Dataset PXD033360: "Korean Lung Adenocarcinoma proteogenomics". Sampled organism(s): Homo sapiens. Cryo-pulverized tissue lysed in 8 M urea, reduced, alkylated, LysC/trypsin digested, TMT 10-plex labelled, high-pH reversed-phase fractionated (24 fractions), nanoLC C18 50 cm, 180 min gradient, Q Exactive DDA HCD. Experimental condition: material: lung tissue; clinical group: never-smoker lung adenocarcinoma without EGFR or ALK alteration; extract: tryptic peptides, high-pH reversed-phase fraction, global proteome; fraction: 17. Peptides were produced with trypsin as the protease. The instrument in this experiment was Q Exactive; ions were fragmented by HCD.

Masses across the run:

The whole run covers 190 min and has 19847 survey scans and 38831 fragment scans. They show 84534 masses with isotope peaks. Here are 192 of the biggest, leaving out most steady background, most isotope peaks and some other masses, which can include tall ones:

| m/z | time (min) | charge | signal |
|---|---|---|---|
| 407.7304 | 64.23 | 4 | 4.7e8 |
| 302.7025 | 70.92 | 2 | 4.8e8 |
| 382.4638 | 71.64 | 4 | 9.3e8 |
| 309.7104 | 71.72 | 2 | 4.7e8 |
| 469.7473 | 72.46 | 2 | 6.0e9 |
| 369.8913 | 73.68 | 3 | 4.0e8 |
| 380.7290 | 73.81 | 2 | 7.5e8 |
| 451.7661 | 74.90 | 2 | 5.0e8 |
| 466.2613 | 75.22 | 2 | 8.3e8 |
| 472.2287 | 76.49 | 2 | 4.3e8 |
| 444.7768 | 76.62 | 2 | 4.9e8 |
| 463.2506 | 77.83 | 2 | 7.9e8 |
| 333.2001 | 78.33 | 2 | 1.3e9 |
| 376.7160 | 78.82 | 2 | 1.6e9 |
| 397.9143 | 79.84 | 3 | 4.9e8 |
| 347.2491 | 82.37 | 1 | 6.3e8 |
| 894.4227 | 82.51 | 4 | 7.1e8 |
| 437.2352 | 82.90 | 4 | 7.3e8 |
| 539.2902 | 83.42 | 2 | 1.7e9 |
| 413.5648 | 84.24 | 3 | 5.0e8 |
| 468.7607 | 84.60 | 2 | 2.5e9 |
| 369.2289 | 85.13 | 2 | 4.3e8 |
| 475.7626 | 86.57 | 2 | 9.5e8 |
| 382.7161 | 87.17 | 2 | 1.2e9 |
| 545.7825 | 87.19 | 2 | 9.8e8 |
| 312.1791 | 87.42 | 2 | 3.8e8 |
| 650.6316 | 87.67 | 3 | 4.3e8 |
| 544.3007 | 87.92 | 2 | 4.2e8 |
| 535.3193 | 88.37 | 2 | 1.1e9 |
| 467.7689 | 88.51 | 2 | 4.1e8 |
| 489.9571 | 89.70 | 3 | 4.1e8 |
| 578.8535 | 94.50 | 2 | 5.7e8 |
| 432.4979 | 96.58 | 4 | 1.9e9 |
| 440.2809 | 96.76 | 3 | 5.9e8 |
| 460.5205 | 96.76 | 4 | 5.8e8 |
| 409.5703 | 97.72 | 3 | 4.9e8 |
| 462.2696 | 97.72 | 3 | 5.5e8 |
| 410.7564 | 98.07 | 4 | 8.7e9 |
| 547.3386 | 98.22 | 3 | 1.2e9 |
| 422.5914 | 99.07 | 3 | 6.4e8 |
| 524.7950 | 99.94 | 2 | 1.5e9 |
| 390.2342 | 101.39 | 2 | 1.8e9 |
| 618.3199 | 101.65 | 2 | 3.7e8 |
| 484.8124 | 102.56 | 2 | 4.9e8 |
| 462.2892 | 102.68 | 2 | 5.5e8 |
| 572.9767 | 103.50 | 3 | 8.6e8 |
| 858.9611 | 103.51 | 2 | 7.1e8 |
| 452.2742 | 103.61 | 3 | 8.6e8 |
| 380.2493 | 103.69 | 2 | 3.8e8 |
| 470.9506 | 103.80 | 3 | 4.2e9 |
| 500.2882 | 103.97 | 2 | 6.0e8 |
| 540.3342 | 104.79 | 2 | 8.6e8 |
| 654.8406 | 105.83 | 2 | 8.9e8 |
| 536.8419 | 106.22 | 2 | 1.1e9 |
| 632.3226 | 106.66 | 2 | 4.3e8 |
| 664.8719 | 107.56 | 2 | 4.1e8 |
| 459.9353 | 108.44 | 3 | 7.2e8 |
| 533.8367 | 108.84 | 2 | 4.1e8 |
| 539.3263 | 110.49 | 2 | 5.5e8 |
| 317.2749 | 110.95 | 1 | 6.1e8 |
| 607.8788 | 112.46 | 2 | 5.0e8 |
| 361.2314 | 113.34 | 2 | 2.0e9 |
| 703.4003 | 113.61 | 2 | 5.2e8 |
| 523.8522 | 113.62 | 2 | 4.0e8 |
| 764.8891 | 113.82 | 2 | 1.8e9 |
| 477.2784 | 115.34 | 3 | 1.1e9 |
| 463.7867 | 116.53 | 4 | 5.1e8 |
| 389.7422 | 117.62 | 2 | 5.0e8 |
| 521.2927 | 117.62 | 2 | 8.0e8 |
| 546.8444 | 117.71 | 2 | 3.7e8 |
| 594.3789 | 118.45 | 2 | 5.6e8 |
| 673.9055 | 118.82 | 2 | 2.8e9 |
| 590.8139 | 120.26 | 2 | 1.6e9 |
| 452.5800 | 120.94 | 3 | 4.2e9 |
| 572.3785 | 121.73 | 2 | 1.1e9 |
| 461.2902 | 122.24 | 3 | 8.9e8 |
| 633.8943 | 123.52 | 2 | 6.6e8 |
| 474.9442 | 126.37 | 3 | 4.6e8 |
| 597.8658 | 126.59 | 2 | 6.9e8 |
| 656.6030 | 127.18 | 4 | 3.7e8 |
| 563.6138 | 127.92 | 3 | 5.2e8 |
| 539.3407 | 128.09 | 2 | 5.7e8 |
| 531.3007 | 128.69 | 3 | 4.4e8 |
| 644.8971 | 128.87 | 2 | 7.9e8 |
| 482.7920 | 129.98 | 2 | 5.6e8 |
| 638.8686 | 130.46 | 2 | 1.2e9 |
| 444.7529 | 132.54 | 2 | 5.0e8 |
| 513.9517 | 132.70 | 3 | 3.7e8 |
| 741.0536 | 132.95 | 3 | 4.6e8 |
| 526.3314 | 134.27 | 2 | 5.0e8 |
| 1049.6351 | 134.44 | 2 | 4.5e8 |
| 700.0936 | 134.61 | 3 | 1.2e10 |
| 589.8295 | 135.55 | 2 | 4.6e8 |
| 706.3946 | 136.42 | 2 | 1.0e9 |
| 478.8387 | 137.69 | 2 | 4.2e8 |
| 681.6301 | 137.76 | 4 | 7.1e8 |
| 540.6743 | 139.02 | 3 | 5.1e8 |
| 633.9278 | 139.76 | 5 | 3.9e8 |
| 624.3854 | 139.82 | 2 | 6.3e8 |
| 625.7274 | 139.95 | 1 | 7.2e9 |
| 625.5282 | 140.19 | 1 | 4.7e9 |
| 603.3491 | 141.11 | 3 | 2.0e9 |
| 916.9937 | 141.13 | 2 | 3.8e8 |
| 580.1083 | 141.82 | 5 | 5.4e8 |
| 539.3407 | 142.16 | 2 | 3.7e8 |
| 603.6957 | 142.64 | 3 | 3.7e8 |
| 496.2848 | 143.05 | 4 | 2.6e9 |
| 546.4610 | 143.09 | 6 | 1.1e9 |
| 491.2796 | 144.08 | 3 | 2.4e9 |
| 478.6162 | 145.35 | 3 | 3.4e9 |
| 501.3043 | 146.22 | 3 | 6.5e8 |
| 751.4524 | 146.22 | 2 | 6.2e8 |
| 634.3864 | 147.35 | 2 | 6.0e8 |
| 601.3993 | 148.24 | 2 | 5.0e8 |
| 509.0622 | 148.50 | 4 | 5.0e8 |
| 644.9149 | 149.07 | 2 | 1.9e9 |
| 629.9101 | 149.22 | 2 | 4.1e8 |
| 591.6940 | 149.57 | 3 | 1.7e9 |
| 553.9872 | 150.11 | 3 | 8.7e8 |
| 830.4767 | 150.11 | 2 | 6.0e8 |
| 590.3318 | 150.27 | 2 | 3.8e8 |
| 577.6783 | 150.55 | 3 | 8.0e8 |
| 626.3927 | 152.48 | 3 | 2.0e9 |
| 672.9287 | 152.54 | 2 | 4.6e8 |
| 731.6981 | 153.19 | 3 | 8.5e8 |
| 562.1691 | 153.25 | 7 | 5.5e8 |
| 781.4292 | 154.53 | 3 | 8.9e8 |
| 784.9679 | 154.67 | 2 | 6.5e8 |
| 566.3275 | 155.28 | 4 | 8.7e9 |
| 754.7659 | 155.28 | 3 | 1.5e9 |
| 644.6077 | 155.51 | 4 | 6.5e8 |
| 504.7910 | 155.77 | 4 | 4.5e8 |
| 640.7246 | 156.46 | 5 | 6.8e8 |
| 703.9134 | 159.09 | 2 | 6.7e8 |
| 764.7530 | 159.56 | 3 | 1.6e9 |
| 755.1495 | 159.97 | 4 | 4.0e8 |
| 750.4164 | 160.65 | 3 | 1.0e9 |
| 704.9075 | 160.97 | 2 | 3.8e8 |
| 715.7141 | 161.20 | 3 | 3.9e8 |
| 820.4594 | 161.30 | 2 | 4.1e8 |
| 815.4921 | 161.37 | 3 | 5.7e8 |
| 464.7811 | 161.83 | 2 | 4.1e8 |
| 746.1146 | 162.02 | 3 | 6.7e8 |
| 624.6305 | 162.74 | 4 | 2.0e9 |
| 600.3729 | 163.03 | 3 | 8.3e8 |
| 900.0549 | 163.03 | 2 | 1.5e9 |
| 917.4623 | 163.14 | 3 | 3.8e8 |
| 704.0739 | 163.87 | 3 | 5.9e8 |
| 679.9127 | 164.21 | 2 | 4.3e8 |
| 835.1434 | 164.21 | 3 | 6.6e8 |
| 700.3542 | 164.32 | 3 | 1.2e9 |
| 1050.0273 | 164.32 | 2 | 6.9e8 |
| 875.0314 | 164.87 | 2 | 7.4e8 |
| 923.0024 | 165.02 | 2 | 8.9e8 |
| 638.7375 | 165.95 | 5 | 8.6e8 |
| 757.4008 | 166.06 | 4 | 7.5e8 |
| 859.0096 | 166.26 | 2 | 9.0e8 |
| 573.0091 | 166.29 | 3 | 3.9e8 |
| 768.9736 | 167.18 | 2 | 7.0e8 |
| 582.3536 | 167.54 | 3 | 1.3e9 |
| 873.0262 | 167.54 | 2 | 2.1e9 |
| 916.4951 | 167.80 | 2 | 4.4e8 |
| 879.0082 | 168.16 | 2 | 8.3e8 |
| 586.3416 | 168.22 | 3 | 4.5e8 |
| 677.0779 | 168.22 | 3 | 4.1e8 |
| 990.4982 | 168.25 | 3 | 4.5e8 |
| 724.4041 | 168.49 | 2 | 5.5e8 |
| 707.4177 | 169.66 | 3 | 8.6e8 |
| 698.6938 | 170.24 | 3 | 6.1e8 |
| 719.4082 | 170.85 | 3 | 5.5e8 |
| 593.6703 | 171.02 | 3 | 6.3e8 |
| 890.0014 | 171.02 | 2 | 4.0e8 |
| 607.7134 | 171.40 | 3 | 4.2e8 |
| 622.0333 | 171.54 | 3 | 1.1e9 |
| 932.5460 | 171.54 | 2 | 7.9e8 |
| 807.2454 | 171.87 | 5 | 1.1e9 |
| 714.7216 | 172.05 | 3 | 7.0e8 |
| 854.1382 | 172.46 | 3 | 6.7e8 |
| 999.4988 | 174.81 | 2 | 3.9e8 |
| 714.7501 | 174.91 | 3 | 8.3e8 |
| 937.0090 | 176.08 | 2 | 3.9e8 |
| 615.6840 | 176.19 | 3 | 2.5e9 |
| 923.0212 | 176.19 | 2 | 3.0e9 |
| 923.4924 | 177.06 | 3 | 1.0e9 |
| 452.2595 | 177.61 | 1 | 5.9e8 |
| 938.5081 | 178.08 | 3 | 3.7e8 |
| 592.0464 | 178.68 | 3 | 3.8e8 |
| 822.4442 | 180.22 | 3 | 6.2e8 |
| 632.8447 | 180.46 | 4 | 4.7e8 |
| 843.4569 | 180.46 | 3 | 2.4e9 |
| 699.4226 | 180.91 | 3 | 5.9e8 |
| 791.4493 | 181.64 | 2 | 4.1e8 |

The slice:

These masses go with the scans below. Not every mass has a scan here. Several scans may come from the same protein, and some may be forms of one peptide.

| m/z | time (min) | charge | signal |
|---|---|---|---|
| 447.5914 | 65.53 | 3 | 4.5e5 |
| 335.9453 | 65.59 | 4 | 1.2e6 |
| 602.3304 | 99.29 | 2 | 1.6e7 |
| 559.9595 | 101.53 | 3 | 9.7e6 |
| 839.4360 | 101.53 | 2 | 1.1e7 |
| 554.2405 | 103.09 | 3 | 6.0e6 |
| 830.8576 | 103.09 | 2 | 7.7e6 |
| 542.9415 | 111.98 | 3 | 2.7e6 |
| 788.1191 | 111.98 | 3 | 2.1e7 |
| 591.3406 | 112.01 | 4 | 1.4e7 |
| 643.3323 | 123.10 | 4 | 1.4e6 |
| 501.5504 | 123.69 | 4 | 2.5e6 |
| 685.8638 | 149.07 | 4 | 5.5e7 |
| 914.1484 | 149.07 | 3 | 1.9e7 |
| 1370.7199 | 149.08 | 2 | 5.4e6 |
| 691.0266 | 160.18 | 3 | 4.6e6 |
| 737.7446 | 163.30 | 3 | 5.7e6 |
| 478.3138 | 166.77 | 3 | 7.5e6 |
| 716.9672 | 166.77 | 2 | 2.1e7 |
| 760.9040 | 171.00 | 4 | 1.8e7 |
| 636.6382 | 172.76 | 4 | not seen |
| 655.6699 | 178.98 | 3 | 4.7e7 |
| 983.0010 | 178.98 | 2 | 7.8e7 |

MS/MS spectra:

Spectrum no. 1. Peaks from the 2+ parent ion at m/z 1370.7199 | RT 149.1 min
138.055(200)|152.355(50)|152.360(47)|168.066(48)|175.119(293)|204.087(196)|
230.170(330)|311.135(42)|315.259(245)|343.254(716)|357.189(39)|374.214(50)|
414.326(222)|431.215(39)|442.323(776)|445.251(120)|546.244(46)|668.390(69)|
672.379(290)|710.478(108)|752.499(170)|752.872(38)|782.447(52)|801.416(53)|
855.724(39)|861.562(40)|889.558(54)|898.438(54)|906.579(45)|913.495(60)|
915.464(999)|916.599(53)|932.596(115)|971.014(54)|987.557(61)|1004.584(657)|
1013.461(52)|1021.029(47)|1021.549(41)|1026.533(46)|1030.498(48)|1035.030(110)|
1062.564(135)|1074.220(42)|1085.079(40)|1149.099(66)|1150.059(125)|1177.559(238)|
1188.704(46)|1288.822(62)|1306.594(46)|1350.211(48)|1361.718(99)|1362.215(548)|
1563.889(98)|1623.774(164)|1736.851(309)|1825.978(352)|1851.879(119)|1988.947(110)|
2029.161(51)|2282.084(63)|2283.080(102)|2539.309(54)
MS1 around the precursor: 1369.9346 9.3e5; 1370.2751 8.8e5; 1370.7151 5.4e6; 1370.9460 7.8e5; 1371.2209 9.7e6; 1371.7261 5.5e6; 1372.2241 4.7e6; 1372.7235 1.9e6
Peptide call: [+229.1629]-LVPGRHDIAFVEFDNEVQAGAAR (very strong)
Source protein: U1 small nuclear ribonucleoprotein A (SNRPA, P09012)
Identified fragments: y1 at 175.119, intact tag at 230.170, a1 at 315.259, b1 at 343.254, y4-NH3 at 357.189, y4 at 374.214, a2 at 414.326, b2 at 442.323, y5 at 445.251, y7 at 672.379, b5 at 752.499, b12++ at 782.447, y8 at 801.416, a6 at 861.562, b6 at 889.558, y9-NH3 at 898.438, b14++ at 913.495, y9 at 915.464, b7-NH3 at 987.557, b7 at 1004.584, y10-NH3 at 1013.461, b16-NH3++ at 1026.533, y10 at 1030.498, b16++ at 1035.030, y21++ at 1150.059, y11 at 1177.559, b9 at 1188.704, y12 at 1306.594, precursor-H2O++ at 1361.718, precursor-NH3++ at 1362.215, b12 at 1563.889, y15 at 1623.774, y16 at 1736.851, b14 at 1825.978, y17 at 1851.879, y18 at 1988.947, y21-NH3 at 2282.084, y21-NH3 isotope at 2283.080

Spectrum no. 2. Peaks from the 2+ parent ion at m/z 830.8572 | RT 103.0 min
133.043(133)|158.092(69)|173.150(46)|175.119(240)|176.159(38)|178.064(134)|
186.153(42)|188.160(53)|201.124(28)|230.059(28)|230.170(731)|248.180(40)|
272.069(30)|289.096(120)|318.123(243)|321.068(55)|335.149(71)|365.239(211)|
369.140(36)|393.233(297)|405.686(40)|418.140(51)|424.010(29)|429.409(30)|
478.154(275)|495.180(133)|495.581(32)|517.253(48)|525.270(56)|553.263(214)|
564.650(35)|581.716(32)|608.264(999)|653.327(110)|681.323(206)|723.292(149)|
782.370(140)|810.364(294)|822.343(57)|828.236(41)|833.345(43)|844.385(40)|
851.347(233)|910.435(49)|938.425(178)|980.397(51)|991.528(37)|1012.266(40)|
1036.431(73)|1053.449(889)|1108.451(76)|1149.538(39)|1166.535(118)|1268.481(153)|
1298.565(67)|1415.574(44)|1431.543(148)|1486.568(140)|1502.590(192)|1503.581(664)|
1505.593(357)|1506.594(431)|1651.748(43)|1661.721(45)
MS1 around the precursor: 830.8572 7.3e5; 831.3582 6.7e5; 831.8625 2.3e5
Peptide call: [+229.1629]-YC[+57.0215]QEQDLC[+57.0215]C[+57.0215]R (very strong)
Source protein: Tubulointerstitial nephritis antigen-like (TINAGL1, Q9GZM7)
Identified fragments: Imm-C(cam) at 133.043, y1-NH3 at 158.092, y1 at 175.119, intact tag at 230.170, internal-C[+57.0215]Q at 289.096, y2-NH3 at 318.123, internal-C[+57.0215]C[+57.0215] at 321.068, y2 at 335.149, a1 at 365.239, b1 at 393.233, internal-C[+57.0215]QE at 418.140, y3-NH3 at 478.154, y3 at 495.180, a2 at 525.270, b2 at 553.263, y4 at 608.264, a3 at 653.327, b3 at 681.323, y5 at 723.292, a4 at 782.370, b4 at 810.364, precursor-NH3++ at 822.343, y6-H2O at 833.345, y6 at 851.347, b5 at 938.425, y7 at 980.397, b6-NH3 at 1036.431, b6 at 1053.449, y8 at 1108.451, b7 at 1166.535, y9 at 1268.481

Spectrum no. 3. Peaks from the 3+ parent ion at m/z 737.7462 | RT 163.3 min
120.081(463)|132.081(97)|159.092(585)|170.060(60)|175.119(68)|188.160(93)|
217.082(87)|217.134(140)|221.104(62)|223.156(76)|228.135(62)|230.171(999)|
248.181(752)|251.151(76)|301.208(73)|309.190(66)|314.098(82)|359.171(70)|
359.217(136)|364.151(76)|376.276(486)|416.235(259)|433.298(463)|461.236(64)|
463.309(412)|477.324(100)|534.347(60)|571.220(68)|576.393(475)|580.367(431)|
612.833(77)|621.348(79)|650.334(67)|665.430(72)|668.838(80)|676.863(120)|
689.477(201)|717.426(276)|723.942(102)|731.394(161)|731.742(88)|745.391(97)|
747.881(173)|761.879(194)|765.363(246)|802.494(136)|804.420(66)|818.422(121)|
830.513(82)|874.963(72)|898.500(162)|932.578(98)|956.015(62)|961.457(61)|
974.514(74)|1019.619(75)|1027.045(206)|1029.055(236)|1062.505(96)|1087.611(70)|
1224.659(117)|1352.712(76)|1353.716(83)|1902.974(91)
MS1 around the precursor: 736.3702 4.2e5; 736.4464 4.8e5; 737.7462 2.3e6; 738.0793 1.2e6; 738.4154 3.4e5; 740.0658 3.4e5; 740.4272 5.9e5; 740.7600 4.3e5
Peptide call: [+229.1629]-ADSFDRGTLSGWILSK[+229.1629] (very strong)
Source protein: Calnexin (CANX, P27824)
Identified fragments: Imm-F at 120.081, Imm-W at 159.092, y2-H2O++ at 223.156, intact tag at 230.171, b1 at 301.208, y1 at 376.276, b2 at 416.235, b6++ at 461.236, y2 at 463.309, y3 at 576.393, b4 at 650.334, b11++ at 668.838, y4 at 689.477, y11++ at 723.942, precursor-H2O+++ at 731.742, b12++ at 761.879, b5 at 765.363, b13++ at 818.422, b14++ at 874.963, y14++ at 898.500, y6 at 932.578, y15++ at 956.015, b7-NH3 at 961.457, y7 at 1019.619, b8-NH3 at 1062.505

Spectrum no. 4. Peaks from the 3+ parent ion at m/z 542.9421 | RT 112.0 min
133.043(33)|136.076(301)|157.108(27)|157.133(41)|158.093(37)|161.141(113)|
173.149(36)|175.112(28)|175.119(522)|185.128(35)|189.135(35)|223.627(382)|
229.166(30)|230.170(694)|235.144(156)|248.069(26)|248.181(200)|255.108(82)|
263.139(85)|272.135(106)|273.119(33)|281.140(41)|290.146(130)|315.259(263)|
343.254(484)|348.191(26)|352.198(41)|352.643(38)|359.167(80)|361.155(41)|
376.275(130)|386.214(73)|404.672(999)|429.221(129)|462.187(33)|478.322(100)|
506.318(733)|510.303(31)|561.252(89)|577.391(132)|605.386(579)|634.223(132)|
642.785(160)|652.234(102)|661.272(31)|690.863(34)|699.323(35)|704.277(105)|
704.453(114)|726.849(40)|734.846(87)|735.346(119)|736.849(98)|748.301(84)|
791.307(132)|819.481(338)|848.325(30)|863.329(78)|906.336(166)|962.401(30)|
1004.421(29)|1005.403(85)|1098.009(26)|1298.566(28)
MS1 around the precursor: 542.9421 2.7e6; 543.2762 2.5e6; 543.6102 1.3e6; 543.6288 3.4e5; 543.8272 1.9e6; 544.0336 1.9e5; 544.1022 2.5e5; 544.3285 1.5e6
Peptide call: [+229.1629]-IYVVDSC[+57.0215]DRDR (very strong)
Source protein: ADP-ribosylation factor-like protein 1 (ARL1, P40616)
Identified fragments: Imm-C(cam) at 133.043, Imm-Y at 136.076, y1-H2O at 157.108, y1-NH3 at 158.093, y1 at 175.119, y3++ at 223.627, intact tag at 230.170, internal-YV-CO at 235.144, internal-SC[+57.0215] at 248.069, internal-YV at 263.139, y2-H2O at 272.135, y2-NH3 at 273.119, y4++ at 281.140, y2 at 290.146, a1 at 315.259, b1 at 343.254, y5-NH3++ at 352.643, y5++ at 361.155, y6++ at 404.672, y3-NH3 at 429.221, y7++ at 462.187, a2 at 478.322, b2 at 506.318, y9++ at 561.252, a3 at 577.391, b3 at 605.386, y10++ at 642.785, y5-NH3 at 704.277, b4 at 704.453, b10++ at 726.849, y6-NH3 at 791.307, b5 at 819.481, y7-NH3 at 906.336, y8-H2O at 1004.421, y8-NH3 at 1005.403

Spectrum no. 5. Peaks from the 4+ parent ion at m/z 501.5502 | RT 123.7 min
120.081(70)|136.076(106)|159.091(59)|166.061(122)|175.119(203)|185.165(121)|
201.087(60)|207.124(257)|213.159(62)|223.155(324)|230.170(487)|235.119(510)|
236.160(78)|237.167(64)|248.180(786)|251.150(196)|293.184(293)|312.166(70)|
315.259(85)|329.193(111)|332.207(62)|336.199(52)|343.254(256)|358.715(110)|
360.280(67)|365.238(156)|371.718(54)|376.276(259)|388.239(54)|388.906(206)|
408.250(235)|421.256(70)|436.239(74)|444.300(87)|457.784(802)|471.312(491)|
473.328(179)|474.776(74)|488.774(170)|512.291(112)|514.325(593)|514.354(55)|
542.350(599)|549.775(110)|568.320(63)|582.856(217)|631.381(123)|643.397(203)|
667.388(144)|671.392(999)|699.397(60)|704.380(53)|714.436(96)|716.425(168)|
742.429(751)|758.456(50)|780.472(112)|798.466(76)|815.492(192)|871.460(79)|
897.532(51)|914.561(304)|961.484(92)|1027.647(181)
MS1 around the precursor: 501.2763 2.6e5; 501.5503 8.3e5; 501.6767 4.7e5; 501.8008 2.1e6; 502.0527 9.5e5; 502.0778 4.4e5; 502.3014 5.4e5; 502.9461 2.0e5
Peptide call: no confident match

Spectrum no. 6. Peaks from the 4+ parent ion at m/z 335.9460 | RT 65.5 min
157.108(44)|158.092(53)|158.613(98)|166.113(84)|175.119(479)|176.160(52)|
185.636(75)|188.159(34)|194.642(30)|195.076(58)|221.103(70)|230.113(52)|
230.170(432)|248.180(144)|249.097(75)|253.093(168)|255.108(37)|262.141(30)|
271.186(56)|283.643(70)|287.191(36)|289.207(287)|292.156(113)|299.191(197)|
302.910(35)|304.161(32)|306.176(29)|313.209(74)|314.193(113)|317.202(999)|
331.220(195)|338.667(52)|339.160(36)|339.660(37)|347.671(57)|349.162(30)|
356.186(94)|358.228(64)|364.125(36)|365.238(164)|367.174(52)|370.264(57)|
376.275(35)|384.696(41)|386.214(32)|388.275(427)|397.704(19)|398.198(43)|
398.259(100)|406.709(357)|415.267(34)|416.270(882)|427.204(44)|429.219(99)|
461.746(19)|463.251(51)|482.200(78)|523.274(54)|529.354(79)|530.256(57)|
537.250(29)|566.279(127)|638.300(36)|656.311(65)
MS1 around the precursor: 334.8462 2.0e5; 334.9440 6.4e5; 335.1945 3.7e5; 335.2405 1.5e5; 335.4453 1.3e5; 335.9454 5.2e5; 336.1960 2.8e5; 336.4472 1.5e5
Peptide call: [+229.1629]-SVITQHDRR (very strong)
Source protein: UDP-GlcNAc:betaGal beta-1,3-N-acetylglucosaminyltransferase 7 (B3GNT7, Q8NFL0)
Identified fragments: y1-H2O at 157.108, y1-NH3 at 158.092, y2++ at 166.113, y1 at 175.119, internal-TQ at 230.113, intact tag at 230.170, internal-HD at 253.093, y4-NH3++ at 283.643, a1 at 289.207, y4++ at 292.156, y2-H2O at 313.209, y2-NH3 at 314.193, b1 at 317.202, y2 at 331.220, y5-NH3++ at 347.671, internal-TQH-H2O at 349.162, y5++ at 356.186, internal-TQH at 367.174, a2 at 388.275, y6-H2O++ at 397.704, y6-NH3++ at 398.198, b2-H2O at 398.259, y6++ at 406.709, b2 at 416.270, y3-NH3 at 429.219, y7++ at 463.251, internal-TQHD at 482.200, b3 at 529.354, internal-QHDR at 537.250, y4-NH3 at 566.279

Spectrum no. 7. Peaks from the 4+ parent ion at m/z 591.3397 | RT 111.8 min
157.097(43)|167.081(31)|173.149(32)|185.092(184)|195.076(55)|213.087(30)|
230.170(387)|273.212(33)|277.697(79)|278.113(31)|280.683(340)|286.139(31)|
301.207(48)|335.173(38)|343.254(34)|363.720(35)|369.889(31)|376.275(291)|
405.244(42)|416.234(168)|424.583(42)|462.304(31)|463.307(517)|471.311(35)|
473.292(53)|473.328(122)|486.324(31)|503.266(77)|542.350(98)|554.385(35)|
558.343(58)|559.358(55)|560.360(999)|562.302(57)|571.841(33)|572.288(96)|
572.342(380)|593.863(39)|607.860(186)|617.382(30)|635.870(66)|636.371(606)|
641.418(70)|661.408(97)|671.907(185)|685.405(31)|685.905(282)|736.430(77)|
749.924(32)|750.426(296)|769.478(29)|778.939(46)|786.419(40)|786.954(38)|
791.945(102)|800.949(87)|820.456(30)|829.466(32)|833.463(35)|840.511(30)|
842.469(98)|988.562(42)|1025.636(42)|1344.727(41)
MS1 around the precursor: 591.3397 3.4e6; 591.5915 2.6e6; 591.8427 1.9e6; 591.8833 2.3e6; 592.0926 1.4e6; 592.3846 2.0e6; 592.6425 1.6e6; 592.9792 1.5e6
Peptide call: [+229.1629]-ADSSPVK[+229.1629]AGVETTTPSK[+229.1629] (very strong)
Source protein: Immunoglobulin lambda constant 2 (IGLC2, P0DOY2) (or a close relative)
Identified fragments: internal-GV at 157.097, internal-SP-H2O at 167.081, internal-SP at 185.092, intact tag at 230.170, a1 at 273.212, y3++ at 280.683, internal-GVE at 286.139, b1 at 301.207, y1 at 376.275, b2 at 416.234, y2 at 463.307, internal-K[+229.1629]AG at 486.324, b3 at 503.266, y3-H2O at 542.350, internal-PVK[+229.1629] at 554.385, y3 at 560.360, b4-H2O at 572.288, b7++ at 572.342, b8++ at 607.860, b9++ at 636.371, y4 at 661.408, b10++ at 685.905, b11++ at 750.426, b6 at 786.419, b12-H2O++ at 791.945, b12++ at 800.949, b13-H2O++ at 842.469
Further peaks fit a co-eluting peptide: [+229.1629]-LAGAPAPK[+229.1629]/2 at m/z 591.88, with b3 at 471.311, y2 at 473.328, y4 at 641.418, y6 at 769.478, y7 at 840.511

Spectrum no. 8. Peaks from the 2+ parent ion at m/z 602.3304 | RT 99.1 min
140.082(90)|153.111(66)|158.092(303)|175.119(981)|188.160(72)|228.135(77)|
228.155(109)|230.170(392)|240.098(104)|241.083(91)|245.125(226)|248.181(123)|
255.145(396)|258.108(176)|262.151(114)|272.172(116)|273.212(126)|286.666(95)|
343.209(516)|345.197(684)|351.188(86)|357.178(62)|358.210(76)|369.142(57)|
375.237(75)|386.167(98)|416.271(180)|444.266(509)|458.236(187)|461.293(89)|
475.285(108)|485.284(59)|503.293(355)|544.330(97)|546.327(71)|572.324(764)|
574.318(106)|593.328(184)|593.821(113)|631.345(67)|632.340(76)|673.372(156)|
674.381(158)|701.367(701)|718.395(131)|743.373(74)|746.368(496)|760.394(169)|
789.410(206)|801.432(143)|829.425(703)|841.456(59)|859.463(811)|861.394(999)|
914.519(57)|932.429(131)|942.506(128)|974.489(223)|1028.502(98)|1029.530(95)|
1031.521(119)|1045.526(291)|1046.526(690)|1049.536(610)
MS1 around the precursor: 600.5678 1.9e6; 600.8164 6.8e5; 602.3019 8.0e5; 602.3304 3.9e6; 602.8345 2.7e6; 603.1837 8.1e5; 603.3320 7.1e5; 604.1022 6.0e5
Peptide call: [+229.1629]-DVQEQLSR (very strong)
Source protein: Rho-associated protein kinase 2 (ROCK2, O75116)
Identified fragments: y1-NH3 at 158.092, y1 at 175.119, internal-VQ at 228.135, intact tag at 230.170, internal-QE-H2O at 240.098, y2-NH3 at 245.125, internal-QE at 258.108, y2 at 262.151, b1 at 345.197, internal-VQE at 357.178, y3-NH3 at 358.210, y3 at 375.237, internal-QEQ at 386.167, a2 at 416.271, b2 at 444.266, y4-H2O at 485.284, y4 at 503.293, a3 at 544.330, b3 at 572.324, precursor-H2O++ at 593.328, precursor-NH3++ at 593.821, y5 at 632.340, a4 at 673.372, b4 at 701.367, y6-NH3 at 743.373, y6 at 760.394, a5 at 801.432, b5 at 829.425, y7-H2O at 841.456, y7 at 859.463, a6 at 914.519, b6 at 942.506

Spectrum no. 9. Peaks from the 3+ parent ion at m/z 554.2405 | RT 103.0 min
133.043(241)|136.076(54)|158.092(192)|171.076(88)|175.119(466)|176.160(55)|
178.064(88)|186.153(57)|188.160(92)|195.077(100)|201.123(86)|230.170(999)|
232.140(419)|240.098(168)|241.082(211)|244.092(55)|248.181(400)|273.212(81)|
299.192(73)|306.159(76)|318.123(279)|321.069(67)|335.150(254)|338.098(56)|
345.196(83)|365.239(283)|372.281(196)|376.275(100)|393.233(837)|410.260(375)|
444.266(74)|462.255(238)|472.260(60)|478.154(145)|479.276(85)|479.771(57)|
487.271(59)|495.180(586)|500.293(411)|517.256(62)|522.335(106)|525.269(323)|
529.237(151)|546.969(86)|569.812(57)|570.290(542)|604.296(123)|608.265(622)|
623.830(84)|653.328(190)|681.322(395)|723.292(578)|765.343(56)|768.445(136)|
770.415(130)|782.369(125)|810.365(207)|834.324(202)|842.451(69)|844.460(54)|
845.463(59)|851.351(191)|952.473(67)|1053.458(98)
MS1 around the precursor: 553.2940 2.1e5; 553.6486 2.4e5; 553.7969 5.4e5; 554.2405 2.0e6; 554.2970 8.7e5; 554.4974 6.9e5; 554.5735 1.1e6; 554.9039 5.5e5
The same neutral mass as scan 2, at another charge and at about the same time. The peaks in common include that scan's b4, b6, y1, y2, y3, y4, y5 and y6.
Peptide call: [+229.1629]-YC[+57.0215]QEQDLC[+57.0215]C[+57.0215]R (very strong)
Source protein: Tubulointerstitial nephritis antigen-like (TINAGL1, Q9GZM7)
Identified fragments: Imm-C(cam) at 133.043, Imm-Y at 136.076, y1-NH3 at 158.092, y1 at 175.119, intact tag at 230.170, internal-QD at 244.092, y2-NH3 at 318.123, internal-C[+57.0215]C[+57.0215] at 321.069, y2 at 335.150, a1 at 365.239, b1 at 393.233, y3-NH3 at 478.154, y3 at 495.180, a2 at 525.269, y4 at 608.265, a3 at 653.328, b3 at 681.322, y5 at 723.292, a4 at 782.369, b4 at 810.365, y6-NH3 at 834.324, y6 at 851.351, b6 at 1053.458

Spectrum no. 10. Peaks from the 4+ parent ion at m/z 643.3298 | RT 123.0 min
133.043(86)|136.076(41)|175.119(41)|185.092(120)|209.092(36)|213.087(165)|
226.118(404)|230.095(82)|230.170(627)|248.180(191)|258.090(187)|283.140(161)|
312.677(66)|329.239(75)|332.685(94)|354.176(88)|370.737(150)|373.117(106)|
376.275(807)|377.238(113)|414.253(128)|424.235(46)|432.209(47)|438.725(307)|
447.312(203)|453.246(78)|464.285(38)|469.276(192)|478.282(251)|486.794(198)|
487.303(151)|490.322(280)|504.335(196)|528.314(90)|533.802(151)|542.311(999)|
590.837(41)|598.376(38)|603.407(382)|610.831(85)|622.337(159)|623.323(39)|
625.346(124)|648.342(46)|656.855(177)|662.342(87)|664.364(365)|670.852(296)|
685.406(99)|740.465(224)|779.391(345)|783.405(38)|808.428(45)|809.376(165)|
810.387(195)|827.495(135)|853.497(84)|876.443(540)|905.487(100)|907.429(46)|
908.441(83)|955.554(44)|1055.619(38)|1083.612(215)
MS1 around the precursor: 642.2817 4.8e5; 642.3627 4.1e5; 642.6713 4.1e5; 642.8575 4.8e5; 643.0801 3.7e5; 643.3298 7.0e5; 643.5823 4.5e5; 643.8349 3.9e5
Peptide call: [+229.1629]-FLIHSQQPC[+57.0215]PQGAPDC[+57.0215]QK[+229.1629] via the M+1 peak (strong)
Source protein: Multimerin-2 (MMRN2, Q9H8L6)
Identified fragments: Imm-C(cam) at 133.043, internal-PD-CO at 185.092, internal-PD at 213.087, internal-QP at 226.118, internal-PC[+57.0215]-CO at 230.095, intact tag at 230.170, internal-PC[+57.0215] at 258.090, internal-PQG at 283.140, y3++ at 332.685, internal-QQP at 354.176, b4++ at 370.737, internal-PDC[+57.0215] at 373.117, y1 at 376.275, b1 at 377.238, b5++ at 414.253, y5++ at 438.725, b6-H2O++ at 469.276, b6++ at 478.282, y2-NH3 at 487.303, b2 at 490.322, y2 at 504.335, b7-NH3++ at 533.802, b7++ at 542.311, b8++ at 590.837, b3 at 603.407, b9-NH3++ at 662.342, y3 at 664.364, b9++ at 670.852, b4 at 740.465, y4 at 779.391, b11++ at 783.405, b5 at 827.495, y5 at 876.443, b6 at 955.554, a7 at 1055.619, b7 at 1083.612

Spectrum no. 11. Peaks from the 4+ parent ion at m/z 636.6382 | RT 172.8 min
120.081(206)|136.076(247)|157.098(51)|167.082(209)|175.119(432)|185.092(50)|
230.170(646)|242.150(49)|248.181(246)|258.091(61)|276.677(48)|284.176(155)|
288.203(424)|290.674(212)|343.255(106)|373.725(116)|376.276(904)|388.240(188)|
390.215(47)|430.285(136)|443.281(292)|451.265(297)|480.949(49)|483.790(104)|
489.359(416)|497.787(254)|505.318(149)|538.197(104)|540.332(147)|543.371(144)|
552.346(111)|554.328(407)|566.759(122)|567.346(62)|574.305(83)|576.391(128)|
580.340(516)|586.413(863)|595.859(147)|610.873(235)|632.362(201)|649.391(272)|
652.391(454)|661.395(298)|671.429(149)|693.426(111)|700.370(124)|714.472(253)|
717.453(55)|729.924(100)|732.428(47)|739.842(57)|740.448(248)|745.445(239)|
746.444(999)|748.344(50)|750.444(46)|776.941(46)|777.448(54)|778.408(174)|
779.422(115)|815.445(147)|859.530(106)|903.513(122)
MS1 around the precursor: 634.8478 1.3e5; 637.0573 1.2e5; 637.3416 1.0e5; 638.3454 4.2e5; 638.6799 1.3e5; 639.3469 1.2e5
Peptide call: [+229.1629]-VNHIGPFLLTHLLLPC[+57.0215]LK[+229.1629] (very strong)
Source protein: Dehydrogenase/reductase SDR family member 13 (DHRS13, Q6UX07)
Identified fragments: Imm-F at 120.081, intact tag at 230.170, internal-PC[+57.0215] at 258.091, b3++ at 290.674, y4++ at 373.725, y1 at 376.276, b2 at 443.281, y2 at 489.359, b7++ at 497.787, a3 at 552.346, b8++ at 554.328, b3 at 580.340, b9++ at 610.873, y3-NH3 at 632.362, y3 at 649.391, b10-H2O++ at 652.391, b10++ at 661.395, b4 at 693.426, b11++ at 729.924, y4 at 746.444, b5 at 750.444, y5 at 859.530

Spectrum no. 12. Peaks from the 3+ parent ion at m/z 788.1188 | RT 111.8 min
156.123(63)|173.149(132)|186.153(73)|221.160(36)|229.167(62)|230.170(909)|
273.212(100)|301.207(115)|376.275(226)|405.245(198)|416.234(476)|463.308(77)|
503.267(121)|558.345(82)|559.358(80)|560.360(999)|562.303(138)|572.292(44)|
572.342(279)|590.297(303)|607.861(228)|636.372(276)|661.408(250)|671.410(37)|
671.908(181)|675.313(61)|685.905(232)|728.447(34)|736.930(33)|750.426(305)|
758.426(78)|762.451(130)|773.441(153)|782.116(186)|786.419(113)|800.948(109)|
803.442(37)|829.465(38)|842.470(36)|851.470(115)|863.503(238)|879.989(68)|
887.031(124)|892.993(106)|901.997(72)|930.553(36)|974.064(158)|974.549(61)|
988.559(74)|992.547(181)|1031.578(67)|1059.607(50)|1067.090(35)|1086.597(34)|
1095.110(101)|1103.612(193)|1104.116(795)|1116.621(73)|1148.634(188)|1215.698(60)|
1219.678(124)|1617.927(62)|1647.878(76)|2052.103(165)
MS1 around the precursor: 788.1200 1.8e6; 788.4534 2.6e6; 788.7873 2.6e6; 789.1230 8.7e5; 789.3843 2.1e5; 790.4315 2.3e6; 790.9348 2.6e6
Same neutral mass as scan 7, in a different charge state and at about the same time. Shared peaks include that scan's b9++, b10++, b11++, b12++, y1, y2, y3 and y4.
Peptide call: [+229.1629]-ADSSPVK[+229.1629]AGVETTTPSK[+229.1629] (very strong)
Source protein: Immunoglobulin lambda constant 2 (IGLC2, P0DOY2) (or a close relative)
Identified fragments: intact tag at 230.170, a1 at 273.212, b1 at 301.207, y1 at 376.275, b2 at 416.234, y2 at 463.308, b3 at 503.267, y3 at 560.360, a4 at 562.303, b4-H2O at 572.292, b7++ at 572.342, b4 at 590.297, b8++ at 607.861, b9++ at 636.372, y4 at 661.408, b10++ at 685.905, b11++ at 750.426, a6 at 758.426, y5 at 762.451, precursor-H2O+++ at 782.116, b6 at 786.419, b12++ at 800.948, b13-H2O++ at 842.470, b13++ at 851.470, y6 at 863.503, y13++ at 887.031, b14-H2O++ at 892.993, b14++ at 901.997, y14++ at 930.553, y15++ at 974.064, y7 at 992.547, y16++ at 1031.578, y9 at 1148.634, y10 at 1219.678

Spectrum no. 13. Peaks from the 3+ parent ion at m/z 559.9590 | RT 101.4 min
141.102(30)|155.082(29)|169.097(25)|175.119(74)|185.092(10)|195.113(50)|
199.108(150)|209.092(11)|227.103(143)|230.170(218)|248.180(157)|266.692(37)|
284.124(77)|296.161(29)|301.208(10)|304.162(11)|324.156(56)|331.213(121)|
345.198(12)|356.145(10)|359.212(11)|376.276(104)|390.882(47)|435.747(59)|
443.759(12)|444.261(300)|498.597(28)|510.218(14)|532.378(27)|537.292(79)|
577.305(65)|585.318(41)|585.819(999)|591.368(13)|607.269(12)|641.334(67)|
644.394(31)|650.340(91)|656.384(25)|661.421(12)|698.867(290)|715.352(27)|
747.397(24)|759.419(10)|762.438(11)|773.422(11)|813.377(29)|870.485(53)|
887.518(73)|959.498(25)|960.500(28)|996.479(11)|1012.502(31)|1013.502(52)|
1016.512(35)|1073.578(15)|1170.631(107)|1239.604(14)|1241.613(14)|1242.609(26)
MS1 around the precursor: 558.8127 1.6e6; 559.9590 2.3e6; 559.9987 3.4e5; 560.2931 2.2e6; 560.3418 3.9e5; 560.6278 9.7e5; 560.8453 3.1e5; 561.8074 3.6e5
Peptide call: [+42.0106]-AAPPEPGEPEERK[+229.1629] (very strong)
Source protein: Cytochrome c oxidase assembly protein COX20, mitochondrial (COX20, Q5RI15)
Identified fragments: internal-AP-CO at 141.102, internal-PG at 155.082, internal-AP at 169.097, b2 at 185.092, internal-PP at 195.113, internal-PE-CO at 199.108, internal-PE-H2O at 209.092, internal-PE at 227.103, intact tag at 230.170, y2++ at 266.692, internal-EPG at 284.124, internal-PPE at 324.156, y3++ at 331.213, internal-EPE at 356.145, y1 at 376.276, y5-NH3++ at 435.747, y5++ at 444.261, y11+++ at 498.597, internal-PEPGE at 510.218, y2 at 532.378, y7++ at 537.292, y8-NH3++ at 577.305, y8++ at 585.819, internal-PPEPGE at 607.269, y9-H2O++ at 641.334, y3-NH3 at 644.394, y9++ at 650.340, y3 at 661.421, y10++ at 698.867, y11++ at 747.397, y5-NH3 at 870.485, y5 at 887.518, y7 at 1073.578, y8 at 1170.631

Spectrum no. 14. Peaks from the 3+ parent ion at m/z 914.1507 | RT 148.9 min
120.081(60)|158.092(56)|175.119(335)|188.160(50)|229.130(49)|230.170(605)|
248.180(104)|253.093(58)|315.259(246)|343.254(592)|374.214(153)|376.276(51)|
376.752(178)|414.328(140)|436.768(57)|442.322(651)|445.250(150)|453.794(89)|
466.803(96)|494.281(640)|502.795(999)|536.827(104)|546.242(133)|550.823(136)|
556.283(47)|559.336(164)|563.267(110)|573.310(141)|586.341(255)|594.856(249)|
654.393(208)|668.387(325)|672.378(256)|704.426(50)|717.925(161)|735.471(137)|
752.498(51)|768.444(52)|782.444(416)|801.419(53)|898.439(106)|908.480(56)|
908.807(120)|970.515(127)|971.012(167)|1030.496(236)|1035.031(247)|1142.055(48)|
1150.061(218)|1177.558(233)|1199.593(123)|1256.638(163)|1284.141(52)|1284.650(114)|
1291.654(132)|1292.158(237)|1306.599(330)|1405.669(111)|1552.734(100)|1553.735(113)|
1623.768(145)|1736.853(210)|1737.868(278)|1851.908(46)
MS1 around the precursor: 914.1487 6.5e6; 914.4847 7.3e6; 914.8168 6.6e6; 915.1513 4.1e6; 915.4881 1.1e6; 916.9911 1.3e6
Same neutral mass as scan 1, in a different charge state and at about the same time. Recurring here: that scan's y7, y8, y10, y11, y12, y15, y16 and y21++.
Peptide call: [+229.1629]-LVPGRHDIAFVEFDNEVQAGAAR (very strong)
Source protein: U1 small nuclear ribonucleoprotein A (SNRPA, P09012)
Identified fragments: Imm-F at 120.081, y1-NH3 at 158.092, y1 at 175.119, y2-NH3 at 229.130, intact tag at 230.170, internal-HD at 253.093, a1 at 315.259, b1 at 343.254, y4 at 374.214, b5++ at 376.752, a2 at 414.328, b6-NH3++ at 436.768, b2 at 442.322, y5 at 445.250, b7-NH3++ at 494.281, b7++ at 502.795, b8-NH3++ at 550.823, y6-NH3 at 556.283, b8++ at 559.336, internal-PGRHD at 563.267, y6 at 573.310, b9-NH3++ at 586.341, b9++ at 594.856, b10++ at 668.387, y7 at 672.378, b11++ at 717.925, b5-NH3 at 735.471, b5 at 752.498, b12++ at 782.444, y8 at 801.419, y9-NH3 at 898.439, precursor-NH3+++ at 908.480, precursor-NH3+++ isotope at 908.807, b15++ at 970.515, b15++ isotope at 971.012, y10 at 1030.496, b16++ at 1035.031, y21++ at 1150.061, y11 at 1177.558, y22++ at 1199.593, y12 at 1306.599, y13 at 1405.669, y14 at 1552.734, y14 isotope at 1553.735, y15 at 1623.768, y16 at 1736.853, y16 isotope at 1737.868

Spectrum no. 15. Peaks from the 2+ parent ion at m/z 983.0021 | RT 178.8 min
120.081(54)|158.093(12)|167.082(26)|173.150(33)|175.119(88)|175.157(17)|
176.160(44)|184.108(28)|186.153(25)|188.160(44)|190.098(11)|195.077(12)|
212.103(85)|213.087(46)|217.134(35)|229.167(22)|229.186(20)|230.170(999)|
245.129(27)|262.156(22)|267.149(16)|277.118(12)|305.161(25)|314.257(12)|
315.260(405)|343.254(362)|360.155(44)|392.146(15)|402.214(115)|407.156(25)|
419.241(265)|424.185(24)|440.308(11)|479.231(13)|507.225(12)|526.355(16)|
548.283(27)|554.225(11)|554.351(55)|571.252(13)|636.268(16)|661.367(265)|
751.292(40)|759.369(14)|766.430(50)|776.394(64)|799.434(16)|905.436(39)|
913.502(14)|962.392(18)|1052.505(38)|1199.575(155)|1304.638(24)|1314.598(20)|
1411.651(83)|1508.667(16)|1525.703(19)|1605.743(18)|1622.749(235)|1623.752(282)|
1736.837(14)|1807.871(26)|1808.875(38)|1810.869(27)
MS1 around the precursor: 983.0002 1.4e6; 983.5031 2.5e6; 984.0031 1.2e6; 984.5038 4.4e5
Peptide call: [+229.1629]-IPNPDFFEDLEPFR (very strong)
Source protein: Calnexin (CANX, P27824)
Identified fragments: Imm-F at 120.081, y1-NH3 at 158.093, y1 at 175.119, internal-PN-CO at 184.108, internal-PN at 212.103, internal-PD at 213.087, internal-PF-CO at 217.134, intact tag at 230.170, internal-PF at 245.129, internal-FE at 277.118, y2-NH3 at 305.161, a1 at 315.260, b1 at 343.254, internal-PDF at 360.155, internal-FED at 392.146, y3-NH3 at 402.214, y3 at 419.241, internal-FFE at 424.185, b2 at 440.308, internal-PDFF at 507.225, a3 at 526.355, y4 at 548.283, b3 at 554.351, internal-PNPDF at 571.252, internal-PDFFE at 636.268, y5 at 661.367, internal-PDFFED at 751.292, y6-NH3 at 759.369, b5 at 766.430, y6 at 776.394, y7 at 905.436, b6 at 913.502, y8 at 1052.505, y9 at 1199.575, b9 at 1304.638, y10 at 1314.598, y11 at 1411.651, y12-NH3 at 1508.667, y12 at 1525.703, y13 at 1622.749, y13 isotope at 1623.752

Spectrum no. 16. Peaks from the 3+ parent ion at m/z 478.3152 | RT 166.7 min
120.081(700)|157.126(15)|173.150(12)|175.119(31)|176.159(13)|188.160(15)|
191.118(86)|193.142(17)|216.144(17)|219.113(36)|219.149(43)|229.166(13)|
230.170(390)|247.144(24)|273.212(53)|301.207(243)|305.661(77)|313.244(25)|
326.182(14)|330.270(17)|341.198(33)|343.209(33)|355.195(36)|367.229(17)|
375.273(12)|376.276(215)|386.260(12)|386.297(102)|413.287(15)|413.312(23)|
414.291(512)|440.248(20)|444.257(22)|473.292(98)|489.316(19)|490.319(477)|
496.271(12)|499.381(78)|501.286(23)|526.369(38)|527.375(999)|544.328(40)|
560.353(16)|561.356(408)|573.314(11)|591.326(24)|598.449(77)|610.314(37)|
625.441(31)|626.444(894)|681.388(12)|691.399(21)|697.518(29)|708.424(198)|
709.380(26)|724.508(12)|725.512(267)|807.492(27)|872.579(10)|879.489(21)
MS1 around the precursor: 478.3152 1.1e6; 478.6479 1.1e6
Peptide call: [+229.1629]-AILVVFANK[+229.1629] (very strong)
Source protein: ADP-ribosylation factor-like protein 1 (ARL1, P40616)
Identified fragments: Imm-F at 120.081, internal-FA-CO at 191.118, internal-FA at 219.113, internal-VF-CO at 219.149, intact tag at 230.170, internal-VF at 247.144, a1 at 273.212, b1 at 301.207, y1 at 376.276, a2 at 386.297, b2 at 414.291, y2-NH3 at 473.292, y2 at 490.319, a3 at 499.381, b3 at 527.375, y3-NH3 at 544.328, y3 at 561.356, a4 at 598.449, b4 at 626.444, y4-NH3 at 691.399, a5 at 697.518, y4 at 708.424, b5 at 725.512, y5 at 807.492, b6 at 872.579

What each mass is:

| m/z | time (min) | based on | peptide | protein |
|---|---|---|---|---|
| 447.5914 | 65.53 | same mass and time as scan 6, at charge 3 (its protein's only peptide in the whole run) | [+229.1629]-SVITQHDRR | B3GNT7 (rests on one peptide) |
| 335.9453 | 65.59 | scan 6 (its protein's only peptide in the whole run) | [+229.1629]-SVITQHDRR | B3GNT7 (rests on one peptide) |
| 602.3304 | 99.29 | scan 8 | [+229.1629]-DVQEQLSR | ROCK2 |
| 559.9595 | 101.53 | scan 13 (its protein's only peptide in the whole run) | [+42.0106]-AAPPEPGEPEERK[+229.1629] | COX20 (rests on one peptide) |
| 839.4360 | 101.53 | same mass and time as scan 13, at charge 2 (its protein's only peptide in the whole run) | [+42.0106]-AAPPEPGEPEERK[+229.1629] | COX20 (rests on one peptide) |
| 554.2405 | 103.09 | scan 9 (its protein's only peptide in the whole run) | [+229.1629]-YC[+57.0215]QEQDLC[+57.0215]C[+57.0215]R | TINAGL1 (rests on one peptide) |
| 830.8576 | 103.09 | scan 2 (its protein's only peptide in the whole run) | [+229.1629]-YC[+57.0215]QEQDLC[+57.0215]C[+57.0215]R | TINAGL1 (rests on one peptide) |
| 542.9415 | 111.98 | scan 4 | [+229.1629]-IYVVDSC[+57.0215]DRDR | ARL1 |
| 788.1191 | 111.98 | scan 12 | [+229.1629]-ADSSPVK[+229.1629]AGVETTTPSK[+229.1629] | IGLC2 (or a close relative) |
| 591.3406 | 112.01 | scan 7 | [+229.1629]-ADSSPVK[+229.1629]AGVETTTPSK[+229.1629] | IGLC2 (or a close relative) |
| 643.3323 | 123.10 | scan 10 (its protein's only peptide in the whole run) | [+229.1629]-FLIHSQQPC[+57.0215]PQGAPDC[+57.0215]QK[+229.1629] via the M+1 peak | MMRN2 (rests on one peptide) |
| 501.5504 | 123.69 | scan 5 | unassigned | - |
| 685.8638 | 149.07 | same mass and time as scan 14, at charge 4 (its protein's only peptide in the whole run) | [+229.1629]-LVPGRHDIAFVEFDNEVQAGAAR | SNRPA (rests on one peptide) |
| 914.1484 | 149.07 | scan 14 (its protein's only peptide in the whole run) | [+229.1629]-LVPGRHDIAFVEFDNEVQAGAAR | SNRPA (rests on one peptide) |
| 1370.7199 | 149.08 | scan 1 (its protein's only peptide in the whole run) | [+229.1629]-LVPGRHDIAFVEFDNEVQAGAAR | SNRPA (rests on one peptide) |
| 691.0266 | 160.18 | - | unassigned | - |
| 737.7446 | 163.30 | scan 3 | [+229.1629]-ADSFDRGTLSGWILSK[+229.1629] | CANX |
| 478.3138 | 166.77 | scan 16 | [+229.1629]-AILVVFANK[+229.1629] | ARL1 |
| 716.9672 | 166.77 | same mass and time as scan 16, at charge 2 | [+229.1629]-AILVVFANK[+229.1629] | ARL1 |
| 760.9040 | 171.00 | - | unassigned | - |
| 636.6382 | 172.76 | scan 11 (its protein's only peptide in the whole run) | [+229.1629]-VNHIGPFLLTHLLLPC[+57.0215]LK[+229.1629] | DHRS13 (rests on one peptide) |
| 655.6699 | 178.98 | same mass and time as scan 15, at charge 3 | [+229.1629]-IPNPDFFEDLEPFR | CANX |
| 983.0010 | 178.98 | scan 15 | [+229.1629]-IPNPDFFEDLEPFR | CANX |

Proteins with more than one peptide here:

- Scans 3 and 15: 2 peptides of Calnexin (CANX, P27824). These scans cover residues 72-87 and 402-415 of its 592 residues.
- Scans 4 and 16: 2 peptides of ADP-ribosylation factor-like protein 1 (ARL1, P40616). These scans cover residues 89-99 and 119-127 of its 181 residues.